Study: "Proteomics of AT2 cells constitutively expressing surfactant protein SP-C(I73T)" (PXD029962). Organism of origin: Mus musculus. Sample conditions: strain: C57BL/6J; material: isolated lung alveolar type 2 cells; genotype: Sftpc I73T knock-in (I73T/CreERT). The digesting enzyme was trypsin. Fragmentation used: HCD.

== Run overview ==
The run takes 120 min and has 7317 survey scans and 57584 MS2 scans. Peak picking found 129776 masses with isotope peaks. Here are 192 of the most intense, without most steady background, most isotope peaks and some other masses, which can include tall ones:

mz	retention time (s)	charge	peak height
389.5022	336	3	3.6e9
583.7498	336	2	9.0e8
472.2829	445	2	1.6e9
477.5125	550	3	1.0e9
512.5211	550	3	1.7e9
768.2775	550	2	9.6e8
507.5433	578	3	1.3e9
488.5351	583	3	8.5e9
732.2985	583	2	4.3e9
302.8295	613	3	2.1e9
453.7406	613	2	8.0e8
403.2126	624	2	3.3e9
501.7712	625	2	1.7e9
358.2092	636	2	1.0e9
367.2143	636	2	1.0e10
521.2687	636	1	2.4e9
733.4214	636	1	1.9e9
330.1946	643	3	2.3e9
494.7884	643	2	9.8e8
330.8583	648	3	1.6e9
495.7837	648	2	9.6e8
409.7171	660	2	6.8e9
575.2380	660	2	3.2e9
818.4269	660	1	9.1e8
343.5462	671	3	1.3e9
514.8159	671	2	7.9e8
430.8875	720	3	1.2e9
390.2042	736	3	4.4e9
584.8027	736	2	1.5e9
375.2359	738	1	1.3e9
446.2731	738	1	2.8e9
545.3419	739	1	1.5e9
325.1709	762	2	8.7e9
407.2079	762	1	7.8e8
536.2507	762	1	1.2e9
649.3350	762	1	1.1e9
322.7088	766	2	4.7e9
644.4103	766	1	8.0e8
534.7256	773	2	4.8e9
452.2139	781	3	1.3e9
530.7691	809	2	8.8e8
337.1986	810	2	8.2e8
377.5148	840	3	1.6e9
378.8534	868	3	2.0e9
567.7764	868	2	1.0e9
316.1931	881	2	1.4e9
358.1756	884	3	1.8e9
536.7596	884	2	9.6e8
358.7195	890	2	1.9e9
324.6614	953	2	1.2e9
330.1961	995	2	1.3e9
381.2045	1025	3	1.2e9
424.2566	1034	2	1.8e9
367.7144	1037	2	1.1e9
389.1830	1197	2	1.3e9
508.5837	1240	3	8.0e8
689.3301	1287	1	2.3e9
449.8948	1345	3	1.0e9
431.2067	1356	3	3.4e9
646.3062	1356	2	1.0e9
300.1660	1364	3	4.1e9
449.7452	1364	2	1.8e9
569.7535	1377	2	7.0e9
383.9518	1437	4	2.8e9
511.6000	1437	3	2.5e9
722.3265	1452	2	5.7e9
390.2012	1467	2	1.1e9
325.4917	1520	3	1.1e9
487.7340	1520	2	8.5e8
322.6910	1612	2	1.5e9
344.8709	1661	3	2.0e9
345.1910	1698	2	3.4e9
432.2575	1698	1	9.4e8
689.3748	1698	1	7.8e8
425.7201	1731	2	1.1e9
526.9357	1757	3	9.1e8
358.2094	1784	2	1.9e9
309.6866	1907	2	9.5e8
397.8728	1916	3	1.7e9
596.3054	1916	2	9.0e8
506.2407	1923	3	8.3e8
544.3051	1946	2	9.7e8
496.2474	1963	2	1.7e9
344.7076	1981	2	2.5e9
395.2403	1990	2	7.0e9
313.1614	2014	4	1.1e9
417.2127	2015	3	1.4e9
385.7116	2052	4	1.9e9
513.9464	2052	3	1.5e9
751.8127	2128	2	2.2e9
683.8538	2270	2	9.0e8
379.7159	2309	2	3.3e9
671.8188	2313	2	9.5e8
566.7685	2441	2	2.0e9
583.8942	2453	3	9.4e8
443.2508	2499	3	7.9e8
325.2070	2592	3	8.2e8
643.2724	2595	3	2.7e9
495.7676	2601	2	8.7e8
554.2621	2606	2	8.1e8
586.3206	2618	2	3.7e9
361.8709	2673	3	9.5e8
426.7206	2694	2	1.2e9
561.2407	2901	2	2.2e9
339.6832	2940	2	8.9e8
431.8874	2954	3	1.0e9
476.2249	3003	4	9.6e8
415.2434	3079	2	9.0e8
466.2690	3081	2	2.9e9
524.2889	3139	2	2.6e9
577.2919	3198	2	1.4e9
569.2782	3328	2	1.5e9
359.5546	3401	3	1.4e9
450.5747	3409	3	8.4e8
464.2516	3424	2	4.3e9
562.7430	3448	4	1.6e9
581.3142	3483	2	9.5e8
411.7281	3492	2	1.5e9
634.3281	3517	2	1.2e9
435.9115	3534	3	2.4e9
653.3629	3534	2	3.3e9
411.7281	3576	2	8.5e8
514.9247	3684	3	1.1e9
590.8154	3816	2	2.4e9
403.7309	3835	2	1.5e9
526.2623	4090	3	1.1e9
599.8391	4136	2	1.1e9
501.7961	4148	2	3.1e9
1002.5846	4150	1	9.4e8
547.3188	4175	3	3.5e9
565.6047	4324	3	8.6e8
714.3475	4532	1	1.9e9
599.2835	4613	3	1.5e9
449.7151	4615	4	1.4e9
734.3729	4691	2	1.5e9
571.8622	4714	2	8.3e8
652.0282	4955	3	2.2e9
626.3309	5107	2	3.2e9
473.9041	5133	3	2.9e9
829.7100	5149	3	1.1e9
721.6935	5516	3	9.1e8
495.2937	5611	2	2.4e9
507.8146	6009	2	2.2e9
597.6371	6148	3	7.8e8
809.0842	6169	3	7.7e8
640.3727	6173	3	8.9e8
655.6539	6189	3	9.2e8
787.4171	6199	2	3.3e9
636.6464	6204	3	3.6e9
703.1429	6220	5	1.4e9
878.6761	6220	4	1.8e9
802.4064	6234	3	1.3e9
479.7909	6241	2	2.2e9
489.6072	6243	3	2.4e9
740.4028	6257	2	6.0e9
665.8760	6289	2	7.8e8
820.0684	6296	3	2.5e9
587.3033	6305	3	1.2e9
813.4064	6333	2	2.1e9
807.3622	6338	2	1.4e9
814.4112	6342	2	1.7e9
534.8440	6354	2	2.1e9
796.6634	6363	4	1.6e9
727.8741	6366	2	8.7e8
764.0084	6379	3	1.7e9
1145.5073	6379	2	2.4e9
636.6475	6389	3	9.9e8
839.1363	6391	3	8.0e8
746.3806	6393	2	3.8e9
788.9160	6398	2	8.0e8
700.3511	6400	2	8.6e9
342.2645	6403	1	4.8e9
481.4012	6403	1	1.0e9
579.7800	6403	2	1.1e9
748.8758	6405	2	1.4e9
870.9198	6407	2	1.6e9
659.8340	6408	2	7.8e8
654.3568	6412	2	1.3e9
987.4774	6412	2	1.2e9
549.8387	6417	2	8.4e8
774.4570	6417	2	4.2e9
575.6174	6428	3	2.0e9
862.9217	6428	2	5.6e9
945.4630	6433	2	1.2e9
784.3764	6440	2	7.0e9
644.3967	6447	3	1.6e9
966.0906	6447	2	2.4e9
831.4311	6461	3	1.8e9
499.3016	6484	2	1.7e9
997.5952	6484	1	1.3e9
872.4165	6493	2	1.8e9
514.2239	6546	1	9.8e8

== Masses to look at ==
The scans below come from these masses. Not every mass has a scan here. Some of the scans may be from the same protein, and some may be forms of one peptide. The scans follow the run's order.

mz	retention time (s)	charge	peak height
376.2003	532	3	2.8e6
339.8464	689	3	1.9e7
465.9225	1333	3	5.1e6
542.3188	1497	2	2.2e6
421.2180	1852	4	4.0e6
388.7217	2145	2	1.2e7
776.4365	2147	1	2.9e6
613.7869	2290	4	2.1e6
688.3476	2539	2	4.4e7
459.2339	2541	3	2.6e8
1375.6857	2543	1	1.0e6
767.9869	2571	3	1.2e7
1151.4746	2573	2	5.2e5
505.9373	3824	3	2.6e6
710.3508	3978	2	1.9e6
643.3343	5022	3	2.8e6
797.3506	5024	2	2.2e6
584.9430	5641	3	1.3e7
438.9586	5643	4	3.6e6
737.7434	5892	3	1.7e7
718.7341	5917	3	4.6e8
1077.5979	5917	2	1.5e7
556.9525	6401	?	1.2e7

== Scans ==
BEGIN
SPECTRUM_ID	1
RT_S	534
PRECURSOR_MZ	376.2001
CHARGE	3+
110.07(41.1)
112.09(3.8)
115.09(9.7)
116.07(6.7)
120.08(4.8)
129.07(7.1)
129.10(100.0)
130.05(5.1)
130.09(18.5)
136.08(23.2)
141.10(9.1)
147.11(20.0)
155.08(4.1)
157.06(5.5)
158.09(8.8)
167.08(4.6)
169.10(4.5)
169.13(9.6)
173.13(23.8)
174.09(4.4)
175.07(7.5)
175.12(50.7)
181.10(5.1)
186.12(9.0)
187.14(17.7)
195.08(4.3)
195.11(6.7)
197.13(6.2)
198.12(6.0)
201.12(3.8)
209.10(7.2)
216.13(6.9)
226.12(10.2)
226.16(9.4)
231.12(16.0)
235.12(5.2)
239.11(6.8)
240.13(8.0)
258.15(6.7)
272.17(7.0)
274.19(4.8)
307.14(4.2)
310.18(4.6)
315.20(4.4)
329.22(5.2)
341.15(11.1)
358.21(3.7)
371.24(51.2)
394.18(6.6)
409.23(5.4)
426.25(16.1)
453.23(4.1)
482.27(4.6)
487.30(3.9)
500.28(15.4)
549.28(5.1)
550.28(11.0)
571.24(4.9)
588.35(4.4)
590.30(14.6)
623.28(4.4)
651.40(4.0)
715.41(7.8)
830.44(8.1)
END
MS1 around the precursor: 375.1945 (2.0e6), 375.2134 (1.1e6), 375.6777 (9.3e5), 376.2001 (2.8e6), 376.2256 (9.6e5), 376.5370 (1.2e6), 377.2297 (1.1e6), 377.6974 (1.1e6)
Sequence: APQDSKEPVR
Conf.: confident, 99%
Could also be: none
Identified fragments:
- 175.12: y1
- 274.19: y2
- 371.24: y3
- 186.12: y3^2+
- 500.28: y4
- 715.41: y6
- 358.21: y6^2+
- 830.44: y7
- 169.10: b2
- 158.09: y1-17
- 482.27: y4-18
- 394.18: b4-18
- 141.10: a2
- 341.15: internal-PQD
- 112.09: R-17 immonium

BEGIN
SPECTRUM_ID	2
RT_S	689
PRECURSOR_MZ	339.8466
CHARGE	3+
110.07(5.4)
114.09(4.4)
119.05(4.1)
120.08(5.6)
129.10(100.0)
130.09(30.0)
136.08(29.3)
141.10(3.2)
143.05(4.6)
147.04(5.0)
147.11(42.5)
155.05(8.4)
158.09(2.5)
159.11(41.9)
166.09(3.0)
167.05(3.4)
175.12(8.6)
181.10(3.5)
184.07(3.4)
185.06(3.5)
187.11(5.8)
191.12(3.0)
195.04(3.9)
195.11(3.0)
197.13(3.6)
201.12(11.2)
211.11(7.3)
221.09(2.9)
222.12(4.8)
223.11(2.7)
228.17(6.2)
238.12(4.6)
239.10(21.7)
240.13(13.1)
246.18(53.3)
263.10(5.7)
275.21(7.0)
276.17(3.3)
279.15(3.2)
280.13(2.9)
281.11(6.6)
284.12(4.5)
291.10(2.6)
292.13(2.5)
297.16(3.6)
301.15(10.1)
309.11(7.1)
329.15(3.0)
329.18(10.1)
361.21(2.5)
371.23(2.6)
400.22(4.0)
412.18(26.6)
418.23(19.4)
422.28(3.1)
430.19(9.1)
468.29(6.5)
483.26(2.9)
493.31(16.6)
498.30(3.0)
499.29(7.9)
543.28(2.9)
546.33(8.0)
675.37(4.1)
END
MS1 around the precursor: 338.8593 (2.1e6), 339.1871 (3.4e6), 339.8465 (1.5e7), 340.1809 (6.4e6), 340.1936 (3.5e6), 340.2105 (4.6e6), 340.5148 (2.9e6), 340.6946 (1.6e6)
Sequence: NDLEKGDVK
Conf.: confident, 99%
Could also be: none
Identified fragments:
- 147.11: y1
- 246.18: y2
- 361.21: y3
- 418.23: y4
- 546.33: y5
- 675.37: y6
- 129.10: y1-18
- 130.09: y1-17
- 228.17: y2-18
- 400.22: y4-18
- 329.18: y6-18^2+
- 301.15: internal-KGD
- 371.23: internal-LEK
- 430.19: internal-EKGD

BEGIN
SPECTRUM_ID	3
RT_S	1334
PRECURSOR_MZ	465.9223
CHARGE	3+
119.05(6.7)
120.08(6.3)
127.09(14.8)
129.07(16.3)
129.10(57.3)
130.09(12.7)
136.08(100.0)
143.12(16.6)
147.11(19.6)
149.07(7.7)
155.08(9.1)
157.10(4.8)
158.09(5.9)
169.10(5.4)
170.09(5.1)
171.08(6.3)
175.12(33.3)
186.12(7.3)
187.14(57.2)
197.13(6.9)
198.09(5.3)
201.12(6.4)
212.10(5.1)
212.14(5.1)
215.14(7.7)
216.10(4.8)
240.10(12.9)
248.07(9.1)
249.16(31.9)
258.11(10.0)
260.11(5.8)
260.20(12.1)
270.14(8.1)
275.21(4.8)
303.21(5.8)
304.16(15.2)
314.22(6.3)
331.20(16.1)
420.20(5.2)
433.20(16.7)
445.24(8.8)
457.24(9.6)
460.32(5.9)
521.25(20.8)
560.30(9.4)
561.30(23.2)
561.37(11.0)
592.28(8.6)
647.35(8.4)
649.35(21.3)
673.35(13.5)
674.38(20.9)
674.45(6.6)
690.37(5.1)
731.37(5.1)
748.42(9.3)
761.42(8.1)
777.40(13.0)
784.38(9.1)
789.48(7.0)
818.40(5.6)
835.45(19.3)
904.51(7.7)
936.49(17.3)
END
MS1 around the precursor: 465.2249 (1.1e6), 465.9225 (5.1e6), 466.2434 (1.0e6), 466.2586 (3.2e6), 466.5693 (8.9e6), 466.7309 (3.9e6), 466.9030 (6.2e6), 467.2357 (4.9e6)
Sequence: YLGGTDDLTK[Carbamidomethyl]KK
Conf.: tentative, 60%
Could also be: YLGGTDDLTKK[Carbamidomethyl]K [doubtful, 10%]
Identified fragments (first sequence):
- 147.11: y1
- 275.21: y2
- 460.32: y3
- 561.37: y4
- 674.45: y5
- 789.48: y6
- 904.51: y7
- 560.30: y10^2+
- 129.10: y1-18
- 130.09: y1-17
- 249.16: a2
- 198.09: internal-GGT-18
- 216.10: internal-GGT
- 136.08: Y immonium

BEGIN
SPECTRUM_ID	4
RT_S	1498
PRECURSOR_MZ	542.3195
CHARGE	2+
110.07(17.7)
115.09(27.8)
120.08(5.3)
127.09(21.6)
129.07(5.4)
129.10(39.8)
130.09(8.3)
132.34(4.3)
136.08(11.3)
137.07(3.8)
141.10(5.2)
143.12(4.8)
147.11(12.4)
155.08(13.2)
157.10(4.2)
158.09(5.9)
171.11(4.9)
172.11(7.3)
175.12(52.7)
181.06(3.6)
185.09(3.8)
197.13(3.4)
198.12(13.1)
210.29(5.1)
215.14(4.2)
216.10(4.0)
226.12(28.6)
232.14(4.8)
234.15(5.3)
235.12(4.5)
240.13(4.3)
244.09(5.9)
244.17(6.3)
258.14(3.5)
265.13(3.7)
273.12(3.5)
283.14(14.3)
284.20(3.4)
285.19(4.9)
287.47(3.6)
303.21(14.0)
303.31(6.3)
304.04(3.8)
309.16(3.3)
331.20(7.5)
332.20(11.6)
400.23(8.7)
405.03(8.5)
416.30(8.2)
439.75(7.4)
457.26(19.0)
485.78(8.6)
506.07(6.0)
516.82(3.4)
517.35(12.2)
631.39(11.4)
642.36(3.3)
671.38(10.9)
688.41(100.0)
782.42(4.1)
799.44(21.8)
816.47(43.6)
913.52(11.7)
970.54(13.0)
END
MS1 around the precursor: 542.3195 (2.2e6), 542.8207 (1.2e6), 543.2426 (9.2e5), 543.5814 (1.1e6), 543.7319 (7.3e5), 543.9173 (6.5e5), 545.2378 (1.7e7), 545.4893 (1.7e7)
Sequence: LGPQGNTIKR
Conf.: confident, 99%
Could also be: none
Identified fragments:
- 175.12: y1
- 303.21: y2
- 416.30: y3
- 517.35: y4
- 631.39: y5
- 688.41: y6
- 816.47: y7
- 913.52: y8
- 457.26: y8^2+
- 970.54: y9
- 485.78: y9^2+
- 171.11: b2
- 158.09: y1-17
- 671.38: y6-17
- 799.44: y7-17
- 400.23: y7-17^2+
- 143.12: a2
- 127.09: internal-GP-28
- 155.08: internal-GP
- 197.13: internal-TI-18
- 198.12: internal-PQ-28
- 215.14: internal-TI
- 216.10: internal-NT
- 226.12: internal-PQ
- 273.12: internal-GNT
- 283.14: internal-GPQ

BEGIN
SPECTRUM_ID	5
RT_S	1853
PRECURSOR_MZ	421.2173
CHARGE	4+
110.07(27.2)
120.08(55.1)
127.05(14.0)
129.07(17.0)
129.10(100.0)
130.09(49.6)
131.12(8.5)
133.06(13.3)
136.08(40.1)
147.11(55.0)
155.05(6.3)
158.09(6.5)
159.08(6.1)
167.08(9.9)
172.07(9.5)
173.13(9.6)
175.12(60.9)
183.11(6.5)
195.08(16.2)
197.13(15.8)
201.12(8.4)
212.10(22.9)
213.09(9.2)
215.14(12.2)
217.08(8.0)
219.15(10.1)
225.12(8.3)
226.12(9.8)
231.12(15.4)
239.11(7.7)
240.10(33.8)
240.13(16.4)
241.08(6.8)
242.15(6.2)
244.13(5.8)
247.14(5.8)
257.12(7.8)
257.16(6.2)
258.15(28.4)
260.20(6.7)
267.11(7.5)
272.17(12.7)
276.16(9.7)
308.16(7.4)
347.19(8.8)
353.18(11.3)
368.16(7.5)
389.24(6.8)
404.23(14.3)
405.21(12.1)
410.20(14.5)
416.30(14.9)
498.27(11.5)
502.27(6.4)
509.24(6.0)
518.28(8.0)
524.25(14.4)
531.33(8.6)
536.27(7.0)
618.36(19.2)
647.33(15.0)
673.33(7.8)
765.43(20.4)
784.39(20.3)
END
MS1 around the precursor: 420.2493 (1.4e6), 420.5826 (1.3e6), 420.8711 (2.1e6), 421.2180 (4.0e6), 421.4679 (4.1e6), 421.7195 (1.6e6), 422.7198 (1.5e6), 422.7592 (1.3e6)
Sequence: QEIGNLDKHEELEK
Conf.: fairly confident, 90%
Could also be: none
Identified fragments:
- 147.11: y1
- 276.16: y2
- 389.24: y3
- 518.28: y4
- 647.33: y5
- 784.39: y6
- 129.10: y1-18
- 130.09: y1-17
- 258.15: y2-18
- 240.10: b2-18
- 241.08: b2-17
- 353.18: b3-18
- 410.20: b4-18
- 524.25: b5-18
- 509.24: internal-HEEL
- 110.07: H immonium
Likely co-fragmented peptide: IQQQFSDLKR (3+, m/z 421.57): y1 175.12, b2 242.15, y3 416.30, b4 498.27, y4 531.33, y5 618.36, y6 765.43

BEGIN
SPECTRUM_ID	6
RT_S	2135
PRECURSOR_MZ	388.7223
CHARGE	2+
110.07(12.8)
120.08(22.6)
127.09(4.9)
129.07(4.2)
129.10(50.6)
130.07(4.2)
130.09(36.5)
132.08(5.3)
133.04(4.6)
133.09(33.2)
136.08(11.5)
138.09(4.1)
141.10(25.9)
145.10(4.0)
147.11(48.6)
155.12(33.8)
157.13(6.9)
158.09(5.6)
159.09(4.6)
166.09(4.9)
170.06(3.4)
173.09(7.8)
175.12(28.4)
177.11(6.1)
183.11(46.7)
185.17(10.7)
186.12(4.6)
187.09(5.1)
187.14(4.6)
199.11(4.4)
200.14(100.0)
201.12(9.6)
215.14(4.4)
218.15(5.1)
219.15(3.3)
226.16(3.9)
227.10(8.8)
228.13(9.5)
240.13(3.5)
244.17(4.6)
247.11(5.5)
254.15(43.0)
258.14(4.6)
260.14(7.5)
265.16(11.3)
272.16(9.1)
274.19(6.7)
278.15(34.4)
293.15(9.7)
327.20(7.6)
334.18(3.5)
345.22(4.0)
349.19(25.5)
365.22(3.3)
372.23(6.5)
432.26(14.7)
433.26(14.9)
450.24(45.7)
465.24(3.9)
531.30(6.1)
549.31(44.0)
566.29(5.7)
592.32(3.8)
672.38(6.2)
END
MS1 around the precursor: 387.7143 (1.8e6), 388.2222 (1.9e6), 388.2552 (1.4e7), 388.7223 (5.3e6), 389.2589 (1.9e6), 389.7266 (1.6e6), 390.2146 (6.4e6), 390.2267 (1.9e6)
Sequence: NIVTAMK
Conf.: confident, 99%
Could also be: none
Identified fragments:
- 147.11: y1
- 278.15: y2
- 349.19: y3
- 450.24: y4
- 549.31: y5
- 228.13: b2
- 327.20: b3
- 129.10: y1-18
- 130.09: y1-17
- 260.14: y2-18
- 531.30: y5-18
- 200.14: a2
- 254.15: internal-VTA-18
- 272.16: internal-VTA

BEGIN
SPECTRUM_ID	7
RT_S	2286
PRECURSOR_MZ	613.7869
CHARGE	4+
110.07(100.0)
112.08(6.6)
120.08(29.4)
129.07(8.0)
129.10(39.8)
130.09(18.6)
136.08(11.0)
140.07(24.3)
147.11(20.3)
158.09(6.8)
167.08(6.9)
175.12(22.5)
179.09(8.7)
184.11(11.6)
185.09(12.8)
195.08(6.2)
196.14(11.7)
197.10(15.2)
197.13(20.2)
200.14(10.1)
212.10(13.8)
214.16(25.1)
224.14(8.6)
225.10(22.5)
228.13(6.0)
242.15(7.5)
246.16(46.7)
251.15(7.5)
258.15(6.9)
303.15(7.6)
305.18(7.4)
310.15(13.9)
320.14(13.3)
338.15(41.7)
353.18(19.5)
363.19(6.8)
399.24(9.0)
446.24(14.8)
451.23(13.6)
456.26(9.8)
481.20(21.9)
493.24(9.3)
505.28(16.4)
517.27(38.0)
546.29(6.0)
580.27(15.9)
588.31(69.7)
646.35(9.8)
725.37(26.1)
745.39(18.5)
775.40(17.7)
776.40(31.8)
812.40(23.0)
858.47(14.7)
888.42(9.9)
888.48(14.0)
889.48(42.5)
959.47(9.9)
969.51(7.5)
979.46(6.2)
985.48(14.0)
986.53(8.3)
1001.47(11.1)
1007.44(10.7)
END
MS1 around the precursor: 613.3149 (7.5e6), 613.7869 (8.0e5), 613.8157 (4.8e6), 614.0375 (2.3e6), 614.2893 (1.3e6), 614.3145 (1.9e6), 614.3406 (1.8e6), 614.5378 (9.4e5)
Sequence: QTEGTYRPSSEEQFSHAAAEAR
Conf.: fairly confident, 90%
Could also be: none
Identified fragments:
- 175.12: y1
- 246.16: y2
- 446.24: y4
- 517.27: y5
- 588.31: y6
- 725.37: y7
- 363.19: y7^2+
- 812.40: y8
- 959.47: y9
- 158.09: y1-17
- 212.10: b2-18
- 110.07: H immonium
- 120.08: F immonium
- 136.08: Y immonium
Likely co-fragmented peptide: QLQLAQEAAQK (2+, m/z 614.34): y1 147.11, b2 242.15, y5 546.29, y7 745.39, y8 858.47, y9 986.53

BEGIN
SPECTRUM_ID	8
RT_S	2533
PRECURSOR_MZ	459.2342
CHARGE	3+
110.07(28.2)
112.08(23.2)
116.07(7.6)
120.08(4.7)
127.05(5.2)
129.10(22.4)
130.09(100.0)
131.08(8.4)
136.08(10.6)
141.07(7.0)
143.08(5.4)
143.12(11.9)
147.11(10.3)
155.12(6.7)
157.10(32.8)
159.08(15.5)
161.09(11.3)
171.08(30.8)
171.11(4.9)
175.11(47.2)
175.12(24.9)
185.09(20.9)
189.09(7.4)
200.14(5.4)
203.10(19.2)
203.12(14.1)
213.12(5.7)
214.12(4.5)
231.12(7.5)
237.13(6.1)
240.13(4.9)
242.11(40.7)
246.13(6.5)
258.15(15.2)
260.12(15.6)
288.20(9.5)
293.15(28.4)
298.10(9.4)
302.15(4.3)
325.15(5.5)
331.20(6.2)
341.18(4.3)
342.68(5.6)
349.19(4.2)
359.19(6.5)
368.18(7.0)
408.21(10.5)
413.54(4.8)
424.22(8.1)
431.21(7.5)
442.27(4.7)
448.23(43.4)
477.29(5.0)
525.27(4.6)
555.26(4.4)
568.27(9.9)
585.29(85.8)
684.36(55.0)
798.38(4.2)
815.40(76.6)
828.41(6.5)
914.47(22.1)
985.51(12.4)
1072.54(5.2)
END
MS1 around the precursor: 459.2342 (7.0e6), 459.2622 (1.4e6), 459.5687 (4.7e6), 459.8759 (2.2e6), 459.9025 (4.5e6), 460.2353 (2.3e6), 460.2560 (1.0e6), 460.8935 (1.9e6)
Sequence: TTTSAVMVHC[Carbamidomethyl]LR
Conf.: confident, 99%
Could also be: none
Identified fragments:
- 175.12: y1
- 288.20: y2
- 448.23: y3
- 585.29: y4
- 293.15: y4^2+
- 684.36: y5
- 342.68: y5^2+
- 815.40: y6
- 408.21: y6^2+
- 914.47: y7
- 985.51: y8
- 1072.54: y9
- 203.10: b2
- 431.21: y3-17
- 568.27: y4-17
- 798.38: y6-17
- 185.09: b2-18
- 175.11: a2
- 131.08: internal-SA-28
- 141.07: internal-SA-18
- 143.12: internal-AV-28
- 159.08: internal-SA
- 161.09: internal-TS-28
- 171.08: internal-TS-18
- 171.11: internal-AV
- 189.09: internal-TS
- 203.12: internal-VM-28
- 231.12: internal-VM
- 237.13: internal-VH
- 240.13: internal-SAV-18
- 242.11: internal-TSA-18
- 258.15: internal-SAV
- 260.12: internal-TSA
- 298.10: internal-HC[Carbamidomethyl]
- 302.15: internal-AVM
- 359.19: internal-TSAV
- 368.18: internal-MVH
- 110.07: H immonium

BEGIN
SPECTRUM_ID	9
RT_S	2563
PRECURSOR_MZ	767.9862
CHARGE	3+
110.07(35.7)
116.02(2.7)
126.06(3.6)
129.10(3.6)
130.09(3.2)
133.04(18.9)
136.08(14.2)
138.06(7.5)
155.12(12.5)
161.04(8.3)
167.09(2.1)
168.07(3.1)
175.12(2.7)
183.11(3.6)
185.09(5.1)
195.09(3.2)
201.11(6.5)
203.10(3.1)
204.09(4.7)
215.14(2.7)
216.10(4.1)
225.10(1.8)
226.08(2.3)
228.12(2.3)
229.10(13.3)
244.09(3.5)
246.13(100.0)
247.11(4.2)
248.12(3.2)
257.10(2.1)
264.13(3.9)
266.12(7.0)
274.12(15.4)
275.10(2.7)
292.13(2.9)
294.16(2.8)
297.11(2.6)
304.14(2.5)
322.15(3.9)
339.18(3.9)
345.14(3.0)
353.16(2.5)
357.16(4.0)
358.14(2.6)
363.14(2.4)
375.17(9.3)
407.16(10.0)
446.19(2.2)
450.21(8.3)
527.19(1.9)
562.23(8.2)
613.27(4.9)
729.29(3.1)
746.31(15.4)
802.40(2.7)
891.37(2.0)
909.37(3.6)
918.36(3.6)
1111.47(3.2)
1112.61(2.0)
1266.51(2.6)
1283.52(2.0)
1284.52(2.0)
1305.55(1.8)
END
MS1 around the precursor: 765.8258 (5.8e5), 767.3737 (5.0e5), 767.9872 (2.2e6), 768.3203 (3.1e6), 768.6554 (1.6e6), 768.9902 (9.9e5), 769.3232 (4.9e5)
Sequence: C[Carbamidomethyl]LTTNEYDGHTTYPSHQYD
Conf.: fairly confident, 90%
Could also be: none
Identified fragments:
- 297.11: y2
- 562.23: y4
- 746.31: y6
- 909.37: y7
- 1111.47: y9
- 1305.55: y11
- 274.12: b2
- 375.17: b3
- 407.16: y3-18
- 729.29: y6-17
- 891.37: y7-18
- 446.19: y7-18^2+
- 357.16: b3-18
- 133.04: a1
- 246.13: a2
- 167.09: internal-GH-28
- 185.09: internal-PS
- 195.09: internal-GH
- 203.10: internal-TT
- 215.14: internal-LT
- 216.10: internal-TN
- 225.10: internal-SH
- 226.08: internal-NE-18
- 244.09: internal-NE
- 264.13: internal-QY-28
- 266.12: internal-HQ
- 292.13: internal-QY
- 304.14: internal-PSH-18
- 322.15: internal-PSH
- 345.14: internal-TNE
- 353.16: internal-SHQ
- 450.21: internal-PSHQ
- 613.27: internal-PSHQY
- 110.07: H immonium
- 136.08: Y immonium

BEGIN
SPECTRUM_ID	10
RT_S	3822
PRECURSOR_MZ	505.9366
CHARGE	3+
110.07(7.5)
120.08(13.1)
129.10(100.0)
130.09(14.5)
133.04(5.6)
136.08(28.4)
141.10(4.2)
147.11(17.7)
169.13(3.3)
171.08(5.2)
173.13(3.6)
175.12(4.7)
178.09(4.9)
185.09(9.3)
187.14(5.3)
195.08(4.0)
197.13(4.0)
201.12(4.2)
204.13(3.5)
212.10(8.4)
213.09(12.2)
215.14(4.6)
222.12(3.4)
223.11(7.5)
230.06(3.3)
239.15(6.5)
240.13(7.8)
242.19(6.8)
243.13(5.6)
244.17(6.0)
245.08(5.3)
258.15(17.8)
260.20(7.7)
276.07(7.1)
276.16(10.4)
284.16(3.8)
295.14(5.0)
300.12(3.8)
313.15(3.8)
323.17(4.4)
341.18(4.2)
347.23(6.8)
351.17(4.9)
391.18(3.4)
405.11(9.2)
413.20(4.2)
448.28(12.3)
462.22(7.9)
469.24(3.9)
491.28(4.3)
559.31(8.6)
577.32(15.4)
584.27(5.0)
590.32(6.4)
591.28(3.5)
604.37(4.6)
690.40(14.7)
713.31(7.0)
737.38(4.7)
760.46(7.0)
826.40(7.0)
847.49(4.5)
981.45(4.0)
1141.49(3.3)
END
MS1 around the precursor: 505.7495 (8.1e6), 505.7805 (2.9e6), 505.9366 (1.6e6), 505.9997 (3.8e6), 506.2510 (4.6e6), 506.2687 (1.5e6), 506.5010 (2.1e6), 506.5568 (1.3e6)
Sequence: QKT[Dehydrated]EDELLETSLK
Conf.: doubtful, 30%
Could also be: QKTED[Dehydrated]ELLETSLK [doubtful, 30%]; QKTE[Dehydrated]DELLETSLK [doubtful, 15%]; QKTEDE[Dehydrated]LLETSLK [doubtful, 10%]
Identified fragments (first sequence):
- 147.11: y1
- 260.20: y2
- 347.23: y3
- 448.28: y4
- 577.32: y5
- 690.40: y6
- 469.24: b4
- 584.27: b5
- 713.31: b6
- 826.40: b7
- 129.10: y1-18
- 130.09: y1-17
- 242.19: y2-18
- 559.31: y5-18
- 239.15: b2-18
- 240.13: b2-17
- 323.17: b3-17
- 341.18: internal-KT[Dehydrated]E

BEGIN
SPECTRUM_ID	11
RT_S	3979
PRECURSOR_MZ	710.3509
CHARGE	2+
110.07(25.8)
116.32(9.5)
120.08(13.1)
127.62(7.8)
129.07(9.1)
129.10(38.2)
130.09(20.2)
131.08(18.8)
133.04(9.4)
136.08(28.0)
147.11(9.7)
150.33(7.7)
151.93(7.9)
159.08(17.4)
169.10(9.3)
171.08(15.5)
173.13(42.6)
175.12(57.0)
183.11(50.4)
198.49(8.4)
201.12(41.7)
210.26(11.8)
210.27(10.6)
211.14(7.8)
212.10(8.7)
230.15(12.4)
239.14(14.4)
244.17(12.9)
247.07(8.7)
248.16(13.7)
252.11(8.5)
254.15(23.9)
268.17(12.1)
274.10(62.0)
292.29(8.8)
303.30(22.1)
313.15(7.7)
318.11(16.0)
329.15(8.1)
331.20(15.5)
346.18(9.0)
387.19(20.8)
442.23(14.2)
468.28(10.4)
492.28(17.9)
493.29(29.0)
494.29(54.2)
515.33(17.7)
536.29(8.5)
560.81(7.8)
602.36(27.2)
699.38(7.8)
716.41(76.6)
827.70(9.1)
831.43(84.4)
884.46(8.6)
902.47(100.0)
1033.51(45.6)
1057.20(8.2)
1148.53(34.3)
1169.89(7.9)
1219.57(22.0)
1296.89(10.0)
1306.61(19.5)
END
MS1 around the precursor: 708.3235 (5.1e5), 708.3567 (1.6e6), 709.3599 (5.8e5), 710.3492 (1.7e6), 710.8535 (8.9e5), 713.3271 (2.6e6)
Sequence: LSADMADNSNLIR
Conf.: confident, 99%
Could also be: none
Identified fragments:
- 175.12: y1
- 515.33: y4
- 602.36: y5
- 716.41: y6
- 831.43: y7
- 902.47: y8
- 1033.51: y9
- 1148.53: y10
- 1219.57: y11
- 1306.61: y12
- 201.12: b2
- 387.19: b4
- 699.38: y6-17
- 884.46: y8-18
- 183.11: b2-18
- 254.15: b3-18
- 173.13: a2
- 244.17: a3
- 131.08: internal-SA-28
- 159.08: internal-SA
- 247.07: internal-DM
- 274.10: internal-SAD
- 318.11: internal-ADM

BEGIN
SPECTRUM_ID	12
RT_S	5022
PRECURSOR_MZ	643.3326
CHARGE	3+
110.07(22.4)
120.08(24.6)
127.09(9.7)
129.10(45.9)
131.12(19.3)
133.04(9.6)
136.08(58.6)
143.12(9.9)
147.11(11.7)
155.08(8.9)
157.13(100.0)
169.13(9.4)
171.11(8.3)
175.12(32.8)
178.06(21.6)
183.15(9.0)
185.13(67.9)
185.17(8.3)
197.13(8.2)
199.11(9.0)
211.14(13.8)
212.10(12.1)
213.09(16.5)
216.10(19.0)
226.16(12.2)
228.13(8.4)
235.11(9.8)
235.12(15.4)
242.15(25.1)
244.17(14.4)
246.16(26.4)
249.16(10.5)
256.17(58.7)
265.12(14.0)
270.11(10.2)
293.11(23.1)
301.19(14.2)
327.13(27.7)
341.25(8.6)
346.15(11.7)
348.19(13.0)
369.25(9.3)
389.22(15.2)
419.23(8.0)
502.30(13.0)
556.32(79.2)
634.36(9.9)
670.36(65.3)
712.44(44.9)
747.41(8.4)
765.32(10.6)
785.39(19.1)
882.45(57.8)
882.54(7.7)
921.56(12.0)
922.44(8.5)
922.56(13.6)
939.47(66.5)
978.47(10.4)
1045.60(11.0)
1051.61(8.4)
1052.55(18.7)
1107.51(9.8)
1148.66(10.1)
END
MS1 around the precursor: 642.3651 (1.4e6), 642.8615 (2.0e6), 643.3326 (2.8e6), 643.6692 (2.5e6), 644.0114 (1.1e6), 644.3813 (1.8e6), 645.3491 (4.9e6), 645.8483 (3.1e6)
Sequence: ALAIYESQLGPDNPNVAR
Conf.: fairly confident, 90%
Could also be: none
Identified fragments:
- 175.12: y1
- 246.16: y2
- 556.32: y5
- 670.36: y6
- 785.39: y7
- 882.45: y8
- 939.47: y9
- 1052.55: y10
- 185.13: b2
- 256.17: b3
- 369.25: b4
- 922.44: y9-17
- 157.13: a2
- 341.25: a4
- 127.09: internal-GP-28
- 143.12: internal-LG-28
- 155.08: internal-GP
- 171.11: internal-LG
- 212.10: internal-NP
- 213.09: internal-PD
- 216.10: internal-SQ
- 265.12: internal-YE-28
- 270.11: internal-GPD
- 293.11: internal-YE
- 327.13: internal-PDN
- 348.19: internal-AIY
- 136.08: Y immonium
Likely co-fragmented peptide: LQYAVPIINQK (2+, m/z 643.88): y1 147.11, b2 242.15, y3 389.22, y4 502.30, y6 712.44, y8 882.54, y9 1045.60

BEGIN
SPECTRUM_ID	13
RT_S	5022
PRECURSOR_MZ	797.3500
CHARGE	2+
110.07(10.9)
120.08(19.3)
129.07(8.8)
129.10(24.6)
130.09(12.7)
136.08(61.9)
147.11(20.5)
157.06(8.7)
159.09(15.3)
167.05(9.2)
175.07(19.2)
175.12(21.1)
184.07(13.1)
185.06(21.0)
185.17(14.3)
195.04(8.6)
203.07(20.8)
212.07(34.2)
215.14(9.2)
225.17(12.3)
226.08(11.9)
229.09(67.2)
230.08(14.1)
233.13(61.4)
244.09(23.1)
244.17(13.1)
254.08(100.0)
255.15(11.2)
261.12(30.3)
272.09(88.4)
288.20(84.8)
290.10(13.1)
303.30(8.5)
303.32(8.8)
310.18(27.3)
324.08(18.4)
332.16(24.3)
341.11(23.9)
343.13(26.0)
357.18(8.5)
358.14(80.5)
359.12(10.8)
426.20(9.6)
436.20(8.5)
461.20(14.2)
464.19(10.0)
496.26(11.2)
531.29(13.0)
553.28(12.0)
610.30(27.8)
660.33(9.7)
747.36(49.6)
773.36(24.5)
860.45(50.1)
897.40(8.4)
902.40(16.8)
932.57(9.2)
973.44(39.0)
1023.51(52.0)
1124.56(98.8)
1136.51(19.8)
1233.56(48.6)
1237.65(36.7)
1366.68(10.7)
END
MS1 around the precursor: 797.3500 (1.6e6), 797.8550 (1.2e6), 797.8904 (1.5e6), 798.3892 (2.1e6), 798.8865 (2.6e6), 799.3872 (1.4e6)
Sequence: DSSAPYAEYGGWYK
Conf.: confident, 99%
Could also be: none
Identified fragments:
- 147.11: y1
- 310.18: y2
- 496.26: y3
- 553.28: y4
- 610.30: y5
- 773.36: y6
- 902.40: y7
- 973.44: y8
- 1136.51: y9
- 1233.56: y10
- 203.07: b2
- 290.10: b3
- 129.10: y1-18
- 130.09: y1-17
- 185.06: b2-18
- 272.09: b3-18
- 343.13: b4-18
- 175.07: a2
- 332.16: internal-APY
- 461.20: internal-PYAE
- 464.19: internal-YGGW
- 136.08: Y immonium
- 159.09: W immonium

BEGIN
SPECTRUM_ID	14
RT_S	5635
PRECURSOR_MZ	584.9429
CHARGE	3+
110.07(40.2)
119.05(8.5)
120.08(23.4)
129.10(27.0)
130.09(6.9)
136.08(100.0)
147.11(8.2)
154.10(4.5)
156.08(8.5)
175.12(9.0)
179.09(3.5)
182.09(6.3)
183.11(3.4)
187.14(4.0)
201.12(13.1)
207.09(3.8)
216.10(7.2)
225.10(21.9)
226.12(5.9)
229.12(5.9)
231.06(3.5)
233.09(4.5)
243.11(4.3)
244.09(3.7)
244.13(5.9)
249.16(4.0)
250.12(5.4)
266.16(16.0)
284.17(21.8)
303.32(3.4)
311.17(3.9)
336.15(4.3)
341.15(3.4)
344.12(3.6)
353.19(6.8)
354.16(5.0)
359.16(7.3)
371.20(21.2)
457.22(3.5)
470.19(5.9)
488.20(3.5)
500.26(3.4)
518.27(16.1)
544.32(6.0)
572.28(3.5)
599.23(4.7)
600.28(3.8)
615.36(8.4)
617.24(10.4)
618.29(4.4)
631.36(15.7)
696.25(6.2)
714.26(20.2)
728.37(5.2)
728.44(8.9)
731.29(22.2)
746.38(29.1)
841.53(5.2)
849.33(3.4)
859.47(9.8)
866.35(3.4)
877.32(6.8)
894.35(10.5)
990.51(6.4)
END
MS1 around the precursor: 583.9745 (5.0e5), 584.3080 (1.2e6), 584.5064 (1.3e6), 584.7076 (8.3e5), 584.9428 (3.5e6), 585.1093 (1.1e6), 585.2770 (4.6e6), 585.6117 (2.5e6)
Sequence: KDDEENYLDLFSHK
Conf.: confident, 99%
Could also be: none
Identified fragments:
- 147.11: y1
- 284.17: y2
- 371.20: y3
- 518.27: y4
- 631.36: y5
- 746.38: y6
- 859.47: y7
- 244.13: b2
- 359.16: b3
- 488.20: b4
- 617.24: b5
- 731.29: b6
- 894.35: b7
- 129.10: y1-18
- 130.09: y1-17
- 266.16: y2-18
- 353.19: y3-18
- 500.26: y4-18
- 728.37: y6-18
- 226.12: b2-18
- 341.15: b3-18
- 470.19: b4-18
- 599.23: b5-18
- 714.26: b6-17
- 877.32: b7-17
- 866.35: a7
- 201.12: internal-LD-28
- 207.09: internal-SH-18
- 216.10: internal-EN-28
- 225.10: internal-SH
- 229.12: internal-LD
- 231.06: internal-DD
- 244.09: internal-EN
- 110.07: H immonium
- 120.08: F immonium
- 136.08: Y immonium

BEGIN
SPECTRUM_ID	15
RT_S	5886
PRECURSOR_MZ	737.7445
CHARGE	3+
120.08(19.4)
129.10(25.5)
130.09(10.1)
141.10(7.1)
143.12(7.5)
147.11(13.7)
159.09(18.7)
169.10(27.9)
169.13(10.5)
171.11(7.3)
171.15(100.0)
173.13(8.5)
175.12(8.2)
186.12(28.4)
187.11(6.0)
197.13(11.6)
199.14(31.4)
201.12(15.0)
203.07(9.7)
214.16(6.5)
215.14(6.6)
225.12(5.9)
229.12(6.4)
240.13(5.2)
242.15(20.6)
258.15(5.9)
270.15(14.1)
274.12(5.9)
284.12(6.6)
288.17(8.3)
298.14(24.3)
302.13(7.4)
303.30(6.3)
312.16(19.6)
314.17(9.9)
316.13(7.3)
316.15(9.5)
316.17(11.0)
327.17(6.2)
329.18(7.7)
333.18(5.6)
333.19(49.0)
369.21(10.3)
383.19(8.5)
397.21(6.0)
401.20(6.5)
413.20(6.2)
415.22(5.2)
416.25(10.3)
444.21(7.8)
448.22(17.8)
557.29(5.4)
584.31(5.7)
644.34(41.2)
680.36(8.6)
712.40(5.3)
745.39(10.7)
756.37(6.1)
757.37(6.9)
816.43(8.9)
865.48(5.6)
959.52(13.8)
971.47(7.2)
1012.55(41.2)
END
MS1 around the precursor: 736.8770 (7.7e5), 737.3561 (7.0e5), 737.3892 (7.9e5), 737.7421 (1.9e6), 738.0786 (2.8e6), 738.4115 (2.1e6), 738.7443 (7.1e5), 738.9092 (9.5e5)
Sequence: VVDSLQLTGTK[Carbamidomethyl]PVATPVDWK
Conf.: leaning, 65%
Could also be: none
Identified fragments:
- 147.11: y1
- 333.19: y2
- 448.22: y3
- 644.34: y5
- 745.39: y6
- 816.43: y7
- 1012.55: y9
- 199.14: b2
- 314.17: b3
- 401.20: b4
- 129.10: y1-18
- 130.09: y1-17
- 316.17: y2-17
- 383.19: b4-18
- 171.15: a2
- 143.12: internal-VA-28
- 169.13: internal-PV-28
- 171.11: internal-VA
- 173.13: internal-SL-28
- 197.13: internal-PV
- 201.12: internal-SL
- 203.07: internal-DS
- 214.16: internal-LQ-28
- 215.14: internal-LT
- 242.15: internal-LQ
- 270.15: internal-ATP
- 284.12: internal-VDS-18
- 298.14: internal-DSL-18
- 302.13: internal-VDS
- 312.16: internal-PVD
- 316.15: internal-DSL
- 329.18: internal-SLQ
- 369.21: internal-PVAT
- 413.20: internal-TPVD
- 415.22: internal-VDSL
- 444.21: internal-DSLQ
- 159.09: W immonium

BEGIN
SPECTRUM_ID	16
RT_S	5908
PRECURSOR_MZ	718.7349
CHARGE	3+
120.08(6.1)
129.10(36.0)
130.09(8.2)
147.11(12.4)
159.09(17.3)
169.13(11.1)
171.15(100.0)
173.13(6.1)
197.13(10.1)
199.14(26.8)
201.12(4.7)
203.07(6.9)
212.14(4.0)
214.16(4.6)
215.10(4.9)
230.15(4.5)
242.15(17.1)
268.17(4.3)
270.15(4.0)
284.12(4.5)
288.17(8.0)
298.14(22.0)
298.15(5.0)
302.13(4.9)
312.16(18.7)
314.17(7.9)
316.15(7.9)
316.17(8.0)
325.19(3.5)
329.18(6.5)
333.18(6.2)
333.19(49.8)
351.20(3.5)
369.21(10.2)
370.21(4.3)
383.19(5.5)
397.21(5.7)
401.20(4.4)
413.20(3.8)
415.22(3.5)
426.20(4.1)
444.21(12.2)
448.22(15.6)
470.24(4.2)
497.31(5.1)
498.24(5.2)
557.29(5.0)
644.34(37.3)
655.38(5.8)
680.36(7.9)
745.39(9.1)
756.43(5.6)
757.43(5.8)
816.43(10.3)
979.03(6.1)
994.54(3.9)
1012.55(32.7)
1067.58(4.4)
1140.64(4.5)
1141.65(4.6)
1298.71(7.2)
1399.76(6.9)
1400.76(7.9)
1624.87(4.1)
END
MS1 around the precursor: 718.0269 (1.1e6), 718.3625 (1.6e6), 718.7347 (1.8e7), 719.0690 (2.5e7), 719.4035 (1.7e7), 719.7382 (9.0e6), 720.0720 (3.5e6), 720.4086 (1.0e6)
Sequence: VVDSLQLTGTKPVATPVDWK
Conf.: confident, 99%
Could also be: none
Identified fragments:
- 147.11: y1
- 333.19: y2
- 448.22: y3
- 644.34: y5
- 745.39: y6
- 816.43: y7
- 1012.55: y9
- 1140.64: y10
- 1298.71: y12
- 1399.76: y13
- 199.14: b2
- 314.17: b3
- 401.20: b4
- 129.10: y1-18
- 130.09: y1-17
- 316.17: y2-17
- 994.54: y9-18
- 383.19: b4-18
- 171.15: a2
- 169.13: internal-PV-28
- 173.13: internal-SL-28
- 197.13: internal-PV
- 201.12: internal-SL
- 203.07: internal-DS
- 212.14: internal-TK-18
- 214.16: internal-LQ-28
- 215.10: internal-VD
- 230.15: internal-TK
- 242.15: internal-LQ
- 268.17: internal-PVA
- 270.15: internal-ATP
- 284.12: internal-VDS-18
- 298.14: internal-DSL-18
- 302.13: internal-VDS
- 312.16: internal-PVD
- 316.15: internal-DSL
- 329.18: internal-SLQ
- 369.21: internal-PVAT
- 413.20: internal-TPVD
- 415.22: internal-VDSL
- 444.21: internal-DSLQ
- 498.24: internal-PVDW
- 159.09: W immonium
- 1141.65: y10 isotope
- 1400.76: y13 isotope

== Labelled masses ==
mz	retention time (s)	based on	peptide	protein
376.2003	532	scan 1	APQDSKEPVR	Crb3
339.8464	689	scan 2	NDLEKGDVK	Copb1
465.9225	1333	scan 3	YLGGTDDLTK[Carbamidomethyl]KK (uncertain)	Ces1d, if the peptide is right
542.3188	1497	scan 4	LGPQGNTIKR	Khdrbs1
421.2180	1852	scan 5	QEIGNLDKHEELEK	Sptlc2
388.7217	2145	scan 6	NIVTAMK	Blvrb
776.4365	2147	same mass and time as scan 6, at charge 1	NIVTAMK	Blvrb
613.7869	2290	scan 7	QTEGTYRPSSEEQFSHAAAEAR	Crb3
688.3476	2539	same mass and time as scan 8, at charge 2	TTTSAVMVHC[Carbamidomethyl]LR	Ces1d
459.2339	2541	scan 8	TTTSAVMVHC[Carbamidomethyl]LR	Ces1d
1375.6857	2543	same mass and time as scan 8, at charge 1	TTTSAVMVHC[Carbamidomethyl]LR	Ces1d
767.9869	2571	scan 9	C[Carbamidomethyl]LTTNEYDGHTTYPSHQYD	Blvrb
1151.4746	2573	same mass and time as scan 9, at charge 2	C[Carbamidomethyl]LTTNEYDGHTTYPSHQYD	Blvrb
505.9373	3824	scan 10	QKT[Dehydrated]EDELLETSLK (site uncertain)	Ces1d
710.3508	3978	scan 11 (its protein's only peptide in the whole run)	LSADMADNSNLIR	Bbs2 (rests on one peptide)
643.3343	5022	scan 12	ALAIYESQLGPDNPNVAR	Klc4
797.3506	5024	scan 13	DSSAPYAEYGGWYK	Klc4
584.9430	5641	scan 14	KDDEENYLDLFSHK	Khdrbs1
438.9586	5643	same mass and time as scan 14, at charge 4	KDDEENYLDLFSHK	Khdrbs1
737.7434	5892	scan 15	VVDSLQLTGTK[Carbamidomethyl]PVATPVDWK (uncertain)	Prdx6, if the peptide is right
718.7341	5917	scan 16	VVDSLQLTGTKPVATPVDWK	Prdx6
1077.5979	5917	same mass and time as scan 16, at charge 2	VVDSLQLTGTKPVATPVDWK	Prdx6
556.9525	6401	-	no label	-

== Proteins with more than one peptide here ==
- Scans 1 and 7: 2 peptides of Isoform 2 of Protein crumbs homolog 3 (Crb3, Q8QZT4-2). These scans cover residues 81-112 of its 117 residues.
- Scans 4 and 14: 2 peptides of KH domain-containing, RNA-binding, signal transduction-associated protein 1 (Khdrbs1, Q60749). These scans cover residues 139-152 and 177-186 of its 443 residues.
- Scans 6 and 9: 2 peptides of Flavin reductase (NADPH) (Blvrb, Q923D2). These scans cover residues 93-99 and 188-206 of its 206 residues.
- Scans 8 and 10: 2 peptides of Carboxylesterase 1D (Ces1d, Q8VCT4). These scans cover residues 275-299 of its 565 residues. Scan 3 may belong here too.
- Scans 12 and 13: 2 peptides of Kinesin light chain 4 (Klc4, Q9DBS5). These scans cover residues 363-380 and 441-454 of its 619 residues.